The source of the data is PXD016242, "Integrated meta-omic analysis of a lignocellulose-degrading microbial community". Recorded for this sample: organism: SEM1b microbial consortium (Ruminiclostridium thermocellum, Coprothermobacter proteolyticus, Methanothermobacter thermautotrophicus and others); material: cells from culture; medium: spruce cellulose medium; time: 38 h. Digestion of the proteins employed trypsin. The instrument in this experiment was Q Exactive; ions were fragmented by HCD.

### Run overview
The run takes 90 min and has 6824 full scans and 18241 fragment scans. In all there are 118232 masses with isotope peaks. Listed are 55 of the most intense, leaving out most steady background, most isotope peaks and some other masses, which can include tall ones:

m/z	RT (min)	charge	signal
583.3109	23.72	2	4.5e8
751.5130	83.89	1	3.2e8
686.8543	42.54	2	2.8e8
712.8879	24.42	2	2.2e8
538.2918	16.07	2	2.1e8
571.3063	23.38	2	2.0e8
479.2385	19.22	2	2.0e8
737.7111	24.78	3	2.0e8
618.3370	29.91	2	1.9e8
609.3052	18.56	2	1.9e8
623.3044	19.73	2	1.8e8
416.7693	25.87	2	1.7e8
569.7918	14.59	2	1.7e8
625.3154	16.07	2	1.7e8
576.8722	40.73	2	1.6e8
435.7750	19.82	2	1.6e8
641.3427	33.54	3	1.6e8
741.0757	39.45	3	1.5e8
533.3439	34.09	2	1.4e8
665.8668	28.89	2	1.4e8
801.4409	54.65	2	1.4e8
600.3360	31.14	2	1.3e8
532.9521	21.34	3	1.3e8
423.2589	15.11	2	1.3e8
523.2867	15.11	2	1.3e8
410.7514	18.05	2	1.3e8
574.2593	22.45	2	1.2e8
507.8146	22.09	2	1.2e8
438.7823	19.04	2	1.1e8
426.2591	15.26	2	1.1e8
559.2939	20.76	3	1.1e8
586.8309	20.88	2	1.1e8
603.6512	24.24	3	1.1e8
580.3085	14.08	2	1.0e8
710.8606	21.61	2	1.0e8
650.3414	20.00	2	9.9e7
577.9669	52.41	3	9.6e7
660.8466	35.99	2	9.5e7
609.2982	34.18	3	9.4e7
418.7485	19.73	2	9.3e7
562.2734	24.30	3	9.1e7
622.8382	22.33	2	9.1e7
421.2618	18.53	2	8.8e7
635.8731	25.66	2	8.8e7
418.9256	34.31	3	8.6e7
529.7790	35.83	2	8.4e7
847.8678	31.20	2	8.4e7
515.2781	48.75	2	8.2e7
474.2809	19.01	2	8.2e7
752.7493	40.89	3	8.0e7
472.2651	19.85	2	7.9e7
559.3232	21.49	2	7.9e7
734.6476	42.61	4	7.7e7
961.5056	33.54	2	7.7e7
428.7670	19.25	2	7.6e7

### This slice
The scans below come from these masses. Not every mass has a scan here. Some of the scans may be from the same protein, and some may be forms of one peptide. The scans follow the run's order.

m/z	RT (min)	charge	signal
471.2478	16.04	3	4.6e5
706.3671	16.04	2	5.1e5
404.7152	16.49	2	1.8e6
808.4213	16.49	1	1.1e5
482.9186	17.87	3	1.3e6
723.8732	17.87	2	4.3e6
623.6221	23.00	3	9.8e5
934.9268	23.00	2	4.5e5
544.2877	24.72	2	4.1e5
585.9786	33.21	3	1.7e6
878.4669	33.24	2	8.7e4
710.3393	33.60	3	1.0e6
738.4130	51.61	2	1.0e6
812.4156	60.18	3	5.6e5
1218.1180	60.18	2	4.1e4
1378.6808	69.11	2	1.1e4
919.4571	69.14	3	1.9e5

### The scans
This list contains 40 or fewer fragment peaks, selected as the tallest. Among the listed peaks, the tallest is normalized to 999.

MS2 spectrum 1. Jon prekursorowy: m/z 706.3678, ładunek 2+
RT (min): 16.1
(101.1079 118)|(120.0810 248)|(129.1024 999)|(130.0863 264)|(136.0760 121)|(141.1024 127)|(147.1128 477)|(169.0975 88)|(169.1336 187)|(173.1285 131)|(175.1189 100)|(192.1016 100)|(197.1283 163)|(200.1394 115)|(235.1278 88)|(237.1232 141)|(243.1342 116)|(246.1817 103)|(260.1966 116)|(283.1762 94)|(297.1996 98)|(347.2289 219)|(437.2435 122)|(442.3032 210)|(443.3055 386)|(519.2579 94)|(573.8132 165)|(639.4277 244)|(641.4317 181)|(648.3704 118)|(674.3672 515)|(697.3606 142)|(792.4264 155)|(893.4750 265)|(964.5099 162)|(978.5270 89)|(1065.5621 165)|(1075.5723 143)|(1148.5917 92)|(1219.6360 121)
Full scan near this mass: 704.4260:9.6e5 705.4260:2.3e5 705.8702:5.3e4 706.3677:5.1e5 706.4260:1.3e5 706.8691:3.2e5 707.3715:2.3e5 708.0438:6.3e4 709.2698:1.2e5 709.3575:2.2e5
Assignment: KSMTATSGPGFSLK, probability 0.99
Annotation: 101.1079 is a1 | 120.0810 is Imm-F | 129.1024 is y1-H2O | 130.0863 is y1-NH3 | 147.1128 is y1 | 260.1966 is y2 | 347.2289 is y3 | 519.2579 is b5 | 648.3704 is y6 | 697.3606 is p-H2O++ | 792.4264 is y8 | 893.4750 is y9 | 964.5099 is y10 | 1065.5621 is y11

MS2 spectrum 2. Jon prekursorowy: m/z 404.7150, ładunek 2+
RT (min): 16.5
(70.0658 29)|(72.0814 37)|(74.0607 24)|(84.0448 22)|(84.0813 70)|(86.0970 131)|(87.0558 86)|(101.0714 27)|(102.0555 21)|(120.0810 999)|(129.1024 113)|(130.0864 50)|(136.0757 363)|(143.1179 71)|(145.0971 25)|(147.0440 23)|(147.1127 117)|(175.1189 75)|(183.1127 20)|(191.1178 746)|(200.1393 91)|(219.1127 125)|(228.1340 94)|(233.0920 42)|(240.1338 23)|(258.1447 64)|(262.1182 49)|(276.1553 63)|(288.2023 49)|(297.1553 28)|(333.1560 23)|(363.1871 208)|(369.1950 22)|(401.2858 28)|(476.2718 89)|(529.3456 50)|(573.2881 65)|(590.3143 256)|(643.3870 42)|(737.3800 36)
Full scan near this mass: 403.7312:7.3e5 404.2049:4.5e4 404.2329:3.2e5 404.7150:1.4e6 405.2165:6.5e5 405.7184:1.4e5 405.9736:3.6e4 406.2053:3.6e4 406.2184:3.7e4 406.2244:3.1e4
Assignment: AFNLSEK, probability 0.99
Annotation: 84.0448 is Imm-E-H2O | 84.0813 is Imm-K-NH3 | 86.0970 is Imm-L/I | 87.0558 is Imm-N | 102.0555 is Imm-E | 120.0810 is Imm-F | 129.1024 is y1-H2O | 130.0864 is y1-NH3 | 147.1127 is y1 | 191.1178 is a2 | 200.1393 is internal NL-CO | 219.1127 is b2 | 228.1340 is internal NL | 258.1447 is y2-H2O | 262.1182 is internal FN | 276.1553 is y2 | 333.1560 is b3 | 363.1871 is y3 | 369.1950 is y6++ | 476.2718 is y4 | 573.2881 is y5-NH3 | 590.3143 is y5 | 737.3800 is y6

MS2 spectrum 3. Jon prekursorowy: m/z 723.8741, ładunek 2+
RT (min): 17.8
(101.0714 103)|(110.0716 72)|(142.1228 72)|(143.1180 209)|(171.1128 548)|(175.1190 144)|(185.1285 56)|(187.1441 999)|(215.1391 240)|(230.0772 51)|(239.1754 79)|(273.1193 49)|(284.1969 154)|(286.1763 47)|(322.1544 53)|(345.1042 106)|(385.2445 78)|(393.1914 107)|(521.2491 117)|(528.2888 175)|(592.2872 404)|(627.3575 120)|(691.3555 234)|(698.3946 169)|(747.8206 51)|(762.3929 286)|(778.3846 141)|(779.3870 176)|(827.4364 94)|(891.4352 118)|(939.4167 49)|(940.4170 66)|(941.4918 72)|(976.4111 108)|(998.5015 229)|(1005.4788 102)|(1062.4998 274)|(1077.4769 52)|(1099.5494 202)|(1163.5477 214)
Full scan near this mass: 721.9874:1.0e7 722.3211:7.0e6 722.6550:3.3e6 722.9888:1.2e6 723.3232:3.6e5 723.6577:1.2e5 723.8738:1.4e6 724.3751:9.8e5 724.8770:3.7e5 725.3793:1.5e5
Assignment: VALTGNEAVAQAM[+15.9949]R, probability 0.99
Annotation: 101.0714 is Imm-Q | 143.1180 is a2 | 171.1128 is b2 | 175.1190 is y1 | 185.1285 is internal AL | 187.1441 is internal LT-CO | 215.1391 is internal LT | 273.1193 is internal TGN | 284.1969 is b3 | 286.1763 is internal ALT | 322.1544 is y2 | 385.2445 is b4 | 393.1914 is y3 | 521.2491 is y4 | 528.2888 is y5-CH4SO | 592.2872 is y5 | 627.3575 is y6-CH4SO | 691.3555 is y6 | 698.3946 is y7-CH4SO | 762.3929 is y7 | 827.4364 is y8-CH4SO | 891.4352 is y8 | 998.5015 is y10-CH4SO | 1005.4788 is y9 | 1062.4998 is y10 | 1099.5494 is y11-CH4SO | 1163.5477 is y11

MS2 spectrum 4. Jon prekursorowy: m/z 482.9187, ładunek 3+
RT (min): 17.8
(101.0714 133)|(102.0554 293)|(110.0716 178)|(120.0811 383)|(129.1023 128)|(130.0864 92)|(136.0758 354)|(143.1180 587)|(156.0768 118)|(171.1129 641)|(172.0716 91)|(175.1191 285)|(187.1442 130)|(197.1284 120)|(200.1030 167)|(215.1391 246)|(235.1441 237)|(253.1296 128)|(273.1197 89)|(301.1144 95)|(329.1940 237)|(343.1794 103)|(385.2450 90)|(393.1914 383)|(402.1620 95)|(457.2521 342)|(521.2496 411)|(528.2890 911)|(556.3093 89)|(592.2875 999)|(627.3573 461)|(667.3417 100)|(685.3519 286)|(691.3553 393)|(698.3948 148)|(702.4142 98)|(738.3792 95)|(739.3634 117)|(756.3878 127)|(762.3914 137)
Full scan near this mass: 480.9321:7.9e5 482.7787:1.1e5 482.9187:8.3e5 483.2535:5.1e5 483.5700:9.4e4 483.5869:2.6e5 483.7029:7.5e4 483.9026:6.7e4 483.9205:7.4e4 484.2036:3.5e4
The same neutral mass as scan 3, in a different charge state and at about the same time. Recurring here: that scan's b2, b4, y1, y3, y4, y5, y6 and y7.
Assignment: VALTGNEAVAQAM[+15.9949]R, probability 0.99
Annotation: 101.0714 is Imm-Q | 102.0554 is Imm-E | 143.1180 is a2 | 171.1129 is b2 | 172.0716 is internal GN | 175.1191 is y1 | 187.1442 is internal LT-CO | 197.1284 is internal LT-H2O | 200.1030 is internal AQ | 215.1391 is internal LT | 273.1197 is internal TGN | 301.1144 is internal GNE | 329.1940 is y3-CH4SO | 385.2450 is b4 | 393.1914 is y3 | 402.1620 is internal TGNE | 457.2521 is y4-CH4SO | 521.2496 is y4 | 528.2890 is y5-CH4SO | 556.3093 is b6 | 592.2875 is y5 | 627.3573 is y6-CH4SO | 667.3417 is b7-H2O | 685.3519 is b7 | 691.3553 is y6 | 698.3948 is y7-CH4SO | 738.3792 is b8-H2O | 739.3634 is b8-NH3 | 756.3878 is b8 | 762.3914 is y7

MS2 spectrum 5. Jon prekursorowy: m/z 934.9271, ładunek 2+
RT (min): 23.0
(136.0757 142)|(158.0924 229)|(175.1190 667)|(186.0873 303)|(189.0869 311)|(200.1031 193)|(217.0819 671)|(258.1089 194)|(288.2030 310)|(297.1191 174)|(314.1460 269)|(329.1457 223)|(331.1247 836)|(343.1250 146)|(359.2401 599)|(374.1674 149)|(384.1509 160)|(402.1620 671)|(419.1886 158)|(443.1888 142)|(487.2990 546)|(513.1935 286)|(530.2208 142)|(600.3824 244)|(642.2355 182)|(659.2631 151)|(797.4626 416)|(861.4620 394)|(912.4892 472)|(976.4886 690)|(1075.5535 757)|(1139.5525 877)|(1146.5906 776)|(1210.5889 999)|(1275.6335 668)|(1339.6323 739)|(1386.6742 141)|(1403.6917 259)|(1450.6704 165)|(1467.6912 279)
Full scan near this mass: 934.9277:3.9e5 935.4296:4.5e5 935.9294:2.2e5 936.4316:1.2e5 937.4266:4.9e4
Assignment: SENAQEAYDNM[+15.9949]IQAIR, probability 0.99
Annotation: 136.0757 is Imm-Y | 158.0924 is y1-NH3 | 175.1190 is y1 | 186.0873 is internal NA | 189.0869 is a2 | 200.1031 is internal AQ | 217.0819 is b2 | 258.1089 is internal QE | 288.2030 is y2 | 314.1460 is internal NAQ | 329.1457 is internal AQE | 331.1247 is b3 | 359.2401 is y3 | 374.1674 is a4 | 384.1509 is b4-H2O | 402.1620 is b4 | 443.1888 is internal ENAQ | 487.2990 is y4 | 513.1935 is b5-NH3 | 530.2208 is b5 | 600.3824 is y5 | 642.2355 is b6-NH3 | 659.2631 is b6 | 797.4626 is y7-CH4SO | 861.4620 is y7 | 912.4892 is y8-CH4SO | 976.4886 is y8 | 1075.5535 is y9-CH4SO | 1139.5525 is y9 | 1146.5906 is y10-CH4SO | 1210.5889 is y10 | 1275.6335 is y11-CH4SO | 1339.6323 is y11 | 1403.6917 is y12-CH4SO | 1450.6704 is y12-NH3 | 1467.6912 is y12

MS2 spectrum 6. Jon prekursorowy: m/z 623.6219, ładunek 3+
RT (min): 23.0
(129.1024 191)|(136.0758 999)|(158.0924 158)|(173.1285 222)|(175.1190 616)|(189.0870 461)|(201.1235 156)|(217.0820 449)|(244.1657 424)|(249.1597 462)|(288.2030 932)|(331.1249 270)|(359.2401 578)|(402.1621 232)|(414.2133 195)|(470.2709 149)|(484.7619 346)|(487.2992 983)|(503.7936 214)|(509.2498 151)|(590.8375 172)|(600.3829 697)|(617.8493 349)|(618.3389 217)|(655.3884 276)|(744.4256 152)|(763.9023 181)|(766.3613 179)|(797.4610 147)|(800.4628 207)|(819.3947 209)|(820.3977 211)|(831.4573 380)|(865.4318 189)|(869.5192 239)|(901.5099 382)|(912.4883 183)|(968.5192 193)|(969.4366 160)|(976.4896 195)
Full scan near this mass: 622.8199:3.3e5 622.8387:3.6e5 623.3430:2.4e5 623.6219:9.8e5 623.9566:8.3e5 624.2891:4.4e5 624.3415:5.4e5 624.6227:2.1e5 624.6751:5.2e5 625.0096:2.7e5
Same neutral mass as scan 5, at another charge and at about the same time. Recurring here: scan 5's b3, b4, y1, y2, y3, y4, y5 and y8.
Assignment: SENAQEAYDNM[+15.9949]IQAIR, probability 0.99
Annotation: 136.0758 is Imm-Y | 158.0924 is y1-NH3 | 175.1190 is y1 | 189.0870 is a2 | 217.0820 is b2 | 288.2030 is y2 | 331.1249 is b3 | 359.2401 is y3 | 402.1621 is b4 | 470.2709 is y4-NH3 | 487.2992 is y4 | 600.3829 is y5 | 797.4610 is y7-CH4SO | 912.4883 is y8-CH4SO | 976.4896 is y8

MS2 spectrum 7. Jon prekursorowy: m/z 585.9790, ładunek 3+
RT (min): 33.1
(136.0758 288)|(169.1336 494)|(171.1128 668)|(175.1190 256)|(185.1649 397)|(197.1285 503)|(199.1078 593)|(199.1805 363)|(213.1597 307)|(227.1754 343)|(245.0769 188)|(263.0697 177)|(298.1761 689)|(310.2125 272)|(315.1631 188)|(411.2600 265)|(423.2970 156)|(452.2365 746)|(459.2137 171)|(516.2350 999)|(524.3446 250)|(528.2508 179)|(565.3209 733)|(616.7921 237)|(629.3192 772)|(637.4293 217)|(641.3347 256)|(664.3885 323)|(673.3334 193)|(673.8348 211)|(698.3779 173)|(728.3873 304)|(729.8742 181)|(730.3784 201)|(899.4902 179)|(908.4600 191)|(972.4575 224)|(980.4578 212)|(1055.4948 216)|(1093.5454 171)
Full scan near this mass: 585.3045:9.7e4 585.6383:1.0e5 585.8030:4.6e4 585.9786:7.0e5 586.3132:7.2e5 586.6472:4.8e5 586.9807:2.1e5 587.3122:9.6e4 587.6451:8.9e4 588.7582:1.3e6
Assignment: TPVILLM[+15.9949]DEVIGHM[+15.9949]R, probability 0.99
Annotation: 169.1336 is internal PV-CO | 171.1128 is a2 | 175.1190 is y1 | 185.1649 is internal VI-CO | 197.1285 is internal PV | 199.1078 is b2 | 199.1805 is internal IL-CO | 213.1597 is internal VI | 227.1754 is internal IL | 245.0769 is internal DE | 263.0697 is internal M[+15.9949]D | 298.1761 is b3 | 310.2125 is internal PVI | 315.1631 is y5++ | 411.2600 is b4 | 423.2970 is internal PVIL | 452.2365 is y4-CH4SO | 459.2137 is y3 | 516.2350 is y4 | 524.3446 is b5 | 565.3209 is y5-CH4SO | 616.7921 is y10++ | 629.3192 is y5 | 637.4293 is b6 | 641.3347 is y11-CH4SO++ | 664.3885 is y6-CH4SO | 673.3334 is y11++ | 673.8348 is y11++ isotope | 728.3873 is y6 | 729.8742 is y12++ | 730.3784 is y12++ isotope | 899.4902 is b8 | 908.4600 is y8-CH4SO | 972.4575 is y8 | 1055.4948 is y9-CH4SO

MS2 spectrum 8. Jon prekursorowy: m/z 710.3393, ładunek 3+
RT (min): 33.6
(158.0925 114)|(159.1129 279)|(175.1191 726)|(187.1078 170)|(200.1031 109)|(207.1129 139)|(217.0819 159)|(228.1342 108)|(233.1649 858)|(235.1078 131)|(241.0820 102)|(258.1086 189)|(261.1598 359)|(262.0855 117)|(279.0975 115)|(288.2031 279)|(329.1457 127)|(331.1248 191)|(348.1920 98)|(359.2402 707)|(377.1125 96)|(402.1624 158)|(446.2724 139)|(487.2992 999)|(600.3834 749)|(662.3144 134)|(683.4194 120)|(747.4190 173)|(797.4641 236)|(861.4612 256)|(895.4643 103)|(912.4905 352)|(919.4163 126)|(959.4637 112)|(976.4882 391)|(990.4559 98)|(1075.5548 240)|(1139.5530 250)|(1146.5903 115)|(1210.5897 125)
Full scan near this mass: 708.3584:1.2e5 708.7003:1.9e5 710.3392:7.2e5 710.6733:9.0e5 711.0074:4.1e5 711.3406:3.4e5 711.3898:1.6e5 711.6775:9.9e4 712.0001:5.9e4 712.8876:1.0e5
Against scan 6, the neutral mass is about 260.15 Da heavier. Shared peaks include that scan's y1, y2, y3, y4, y5 and y8. Moved by the same mass: scan 6's b4 to 662.3144 (b6 here).
Assignment: LFSENAQEAYDNM[+15.9949]IQAIR, probability 0.99
Annotation: 158.0925 is y1-NH3 | 175.1191 is y1 | 200.1031 is internal AQ | 207.1129 is internal FS-CO | 217.0819 is internal SE | 233.1649 is a2 | 235.1078 is internal FS | 258.1086 is internal QE | 261.1598 is b2 | 262.0855 is internal NM[+15.9949] | 279.0975 is internal YD | 288.2031 is y2 | 329.1457 is internal AQE | 331.1248 is internal SEN | 348.1920 is b3 | 359.2402 is y3 | 377.1125 is internal DNM[+15.9949] | 402.1624 is internal SENA | 487.2992 is y4 | 600.3834 is y5 | 662.3144 is b6 | 683.4194 is y6-CH4SO | 747.4190 is y6 | 797.4641 is y7-CH4SO | 861.4612 is y7 | 912.4905 is y8-CH4SO | 919.4163 is b8 | 959.4637 is y8-NH3 | 976.4882 is y8 | 990.4559 is b9 | 1075.5548 is y9-CH4SO | 1139.5530 is y9 | 1146.5903 is y10-CH4SO | 1210.5897 is y10

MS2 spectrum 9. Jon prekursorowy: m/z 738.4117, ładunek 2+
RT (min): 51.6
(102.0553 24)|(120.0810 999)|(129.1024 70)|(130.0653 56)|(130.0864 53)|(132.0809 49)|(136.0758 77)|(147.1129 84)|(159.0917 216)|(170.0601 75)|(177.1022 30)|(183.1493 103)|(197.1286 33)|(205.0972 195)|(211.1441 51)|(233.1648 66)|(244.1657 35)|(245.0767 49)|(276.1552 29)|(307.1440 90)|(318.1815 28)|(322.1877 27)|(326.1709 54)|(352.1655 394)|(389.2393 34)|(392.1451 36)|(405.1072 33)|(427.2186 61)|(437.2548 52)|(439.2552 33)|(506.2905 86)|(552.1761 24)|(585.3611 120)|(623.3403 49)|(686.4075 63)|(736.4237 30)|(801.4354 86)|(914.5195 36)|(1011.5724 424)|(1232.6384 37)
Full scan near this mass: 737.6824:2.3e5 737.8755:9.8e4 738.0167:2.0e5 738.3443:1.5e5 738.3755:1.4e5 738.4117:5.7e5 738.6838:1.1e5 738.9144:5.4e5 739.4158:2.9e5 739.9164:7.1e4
Assignment: FGFLPIDTPVIEK, probability 0.99
Annotation: 102.0553 is Imm-E | 120.0810 is Imm-F | 129.1024 is y1-H2O | 130.0864 is y1-NH3 | 147.1129 is y1 | 177.1022 is a2 | 183.1493 is internal LP-CO | 197.1286 is internal PV | 205.0972 is b2 | 211.1441 is internal LP | 276.1552 is y2 | 318.1815 is internal GFL | 326.1709 is internal PID | 352.1655 is b3 | 389.2393 is y3 | 427.2186 is internal PIDT | 439.2552 is internal LPID | 506.2905 is y9++ | 585.3611 is y5 | 623.3403 is internal PIDTPV | 686.4075 is y6 | 801.4354 is y7 | 914.5195 is y8 | 1011.5724 is y9

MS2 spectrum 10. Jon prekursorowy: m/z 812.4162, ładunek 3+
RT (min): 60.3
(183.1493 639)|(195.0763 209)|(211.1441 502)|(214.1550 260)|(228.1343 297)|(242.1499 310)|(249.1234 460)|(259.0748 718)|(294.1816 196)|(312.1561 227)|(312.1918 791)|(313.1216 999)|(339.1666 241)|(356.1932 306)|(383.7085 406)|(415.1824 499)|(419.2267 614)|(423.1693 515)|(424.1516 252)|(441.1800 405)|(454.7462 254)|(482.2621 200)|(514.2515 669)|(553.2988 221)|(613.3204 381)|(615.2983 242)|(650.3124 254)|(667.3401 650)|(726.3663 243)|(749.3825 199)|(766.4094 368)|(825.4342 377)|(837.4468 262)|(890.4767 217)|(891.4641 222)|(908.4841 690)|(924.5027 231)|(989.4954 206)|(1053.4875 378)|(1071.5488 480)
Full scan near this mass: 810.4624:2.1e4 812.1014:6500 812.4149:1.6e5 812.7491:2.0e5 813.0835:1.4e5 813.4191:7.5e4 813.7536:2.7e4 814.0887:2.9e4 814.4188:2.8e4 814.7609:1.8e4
Assignment: QINPDVVAAYPITPSTEVVQM[+15.9949]F, probability 0.90
Annotation: 183.1493 is internal PI-CO | 211.1441 is internal PI | 214.1550 is a2 | 228.1343 is internal IN | 242.1499 is b2 | 249.1234 is y2-CH4SO | 294.1816 is internal PIT-H2O | 312.1561 is internal PDV | 312.1918 is internal PIT | 313.1216 is y2 | 339.1666 is b3-NH3 | 356.1932 is b3 | 415.1824 is internal PSTE | 423.1693 is y3-H2O | 424.1516 is y3-NH3 | 441.1800 is y3 | 482.2621 is internal PDVVA | 514.2515 is internal PSTEV | 553.2988 is internal PDVVAA | 613.3204 is internal PSTEVV | 650.3124 is b6-NH3 | 667.3401 is b6 | 749.3825 is b7-NH3 | 766.4094 is b7 | 837.4468 is b8 | 890.4767 is b9-H2O | 891.4641 is b9-NH3 | 908.4841 is b9 | 989.4954 is y9-CH4SO | 1053.4875 is y9 | 1071.5488 is b10

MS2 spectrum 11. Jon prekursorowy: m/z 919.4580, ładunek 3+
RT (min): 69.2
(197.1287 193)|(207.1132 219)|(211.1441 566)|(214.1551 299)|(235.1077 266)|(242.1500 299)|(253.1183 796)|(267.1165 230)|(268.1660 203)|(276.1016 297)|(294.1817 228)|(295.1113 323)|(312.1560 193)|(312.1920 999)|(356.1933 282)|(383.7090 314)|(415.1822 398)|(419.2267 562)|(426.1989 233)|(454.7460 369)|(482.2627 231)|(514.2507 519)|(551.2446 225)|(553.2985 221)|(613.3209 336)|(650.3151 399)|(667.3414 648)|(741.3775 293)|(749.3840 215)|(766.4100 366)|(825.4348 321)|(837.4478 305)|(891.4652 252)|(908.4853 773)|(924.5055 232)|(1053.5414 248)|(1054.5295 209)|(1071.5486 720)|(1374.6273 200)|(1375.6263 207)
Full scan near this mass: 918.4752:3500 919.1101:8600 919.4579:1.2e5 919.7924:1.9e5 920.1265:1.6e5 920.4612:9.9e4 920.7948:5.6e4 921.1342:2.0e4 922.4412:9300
Compared with scan 10, the neutral mass is about 321.13 Da heavier. The peaks in common include that scan's b2, b3, b6, b7, b8, b9 and b10. Moved by the same mass: that scan's y9 to 1374.6273 (y12 here).
Assignment: QINPDVVAAYPITPSTEVVQM[+15.9949]FSSF, probability 0.85
Annotation: 211.1441 is internal PI | 214.1551 is a2 | 235.1077 is y2-H2O | 242.1500 is b2 | 253.1183 is y2 | 267.1165 is internal M[+15.9949]F-CO | 276.1016 is internal QM[+15.9949] | 294.1817 is internal PIT-H2O | 295.1113 is internal M[+15.9949]F | 312.1560 is internal PDV | 312.1920 is internal PIT | 356.1933 is b3 | 415.1822 is internal PSTE | 426.1989 is internal NPDV | 482.2627 is internal PDVVA | 514.2507 is internal PSTEV | 551.2446 is b5-NH3 | 553.2985 is internal PDVVAA | 613.3209 is internal PSTEVV | 650.3151 is b6-NH3 | 667.3414 is b6 | 749.3840 is b7-NH3 | 766.4100 is b7 | 837.4478 is b8 | 891.4652 is b9-NH3 | 908.4853 is b9 | 1053.5414 is b10-H2O | 1054.5295 is b10-NH3 | 1071.5486 is b10 | 1374.6273 is y12 | 1375.6263 is y12 isotope

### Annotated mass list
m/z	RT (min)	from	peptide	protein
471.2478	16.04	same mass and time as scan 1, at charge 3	KSMTATSGPGFSLK	2-oxoglutarate ferredoxin oxidoreductase, alpha subunit (A0A1H3CVS1)
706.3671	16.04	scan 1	KSMTATSGPGFSLK	2-oxoglutarate ferredoxin oxidoreductase, alpha subunit (A0A1H3CVS1)
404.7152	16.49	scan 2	AFNLSEK	2-oxoglutarate ferredoxin oxidoreductase, alpha subunit (A0A1H3CVS1)
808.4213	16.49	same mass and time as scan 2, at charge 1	AFNLSEK	2-oxoglutarate ferredoxin oxidoreductase, alpha subunit (A0A1H3CVS1)
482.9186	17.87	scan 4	VALTGNEAVAQAM[+15.9949]R	porA
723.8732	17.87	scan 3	VALTGNEAVAQAM[+15.9949]R	porA
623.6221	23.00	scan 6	SENAQEAYDNM[+15.9949]IQAIR	porA
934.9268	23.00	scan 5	SENAQEAYDNM[+15.9949]IQAIR	porA
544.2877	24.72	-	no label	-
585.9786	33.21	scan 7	TPVILLM[+15.9949]DEVIGHM[+15.9949]R	2-oxoglutarate ferredoxin oxidoreductase, alpha subunit (A0A1H3CVS1)
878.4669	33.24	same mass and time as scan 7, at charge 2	TPVILLM[+15.9949]DEVIGHM[+15.9949]R	2-oxoglutarate ferredoxin oxidoreductase, alpha subunit (A0A1H3CVS1)
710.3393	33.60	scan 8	LFSENAQEAYDNM[+15.9949]IQAIR	porA
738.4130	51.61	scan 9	FGFLPIDTPVIEK	hisS
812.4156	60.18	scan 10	QINPDVVAAYPITPSTEVVQM[+15.9949]F	porA
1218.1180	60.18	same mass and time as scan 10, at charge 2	QINPDVVAAYPITPSTEVVQM[+15.9949]F	porA
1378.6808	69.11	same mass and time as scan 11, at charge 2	QINPDVVAAYPITPSTEVVQM[+15.9949]FSSF	porA
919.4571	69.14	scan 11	QINPDVVAAYPITPSTEVVQM[+15.9949]FSSF	porA

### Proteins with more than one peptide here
- Scans 1, 2 and 7: 3 peptides of 2-oxoglutarate ferredoxin oxidoreductase, alpha subunit (SAMN05660923_02564, A0A1H3CVS1, Tepidimicrobium xylanilyticum). These scans cover residues 75-88, 156-162 and 165-179 of its 380 residues.
- Scans 3, 4, 5, 6, 8, 10 and 11: 5 peptides of Pyruvate synthase subunit PorA (porA, F4LRY4, Tepidanaerobacter acetatoxydans). These scans cover residues 5-43 and 135-152 of its 393 residues.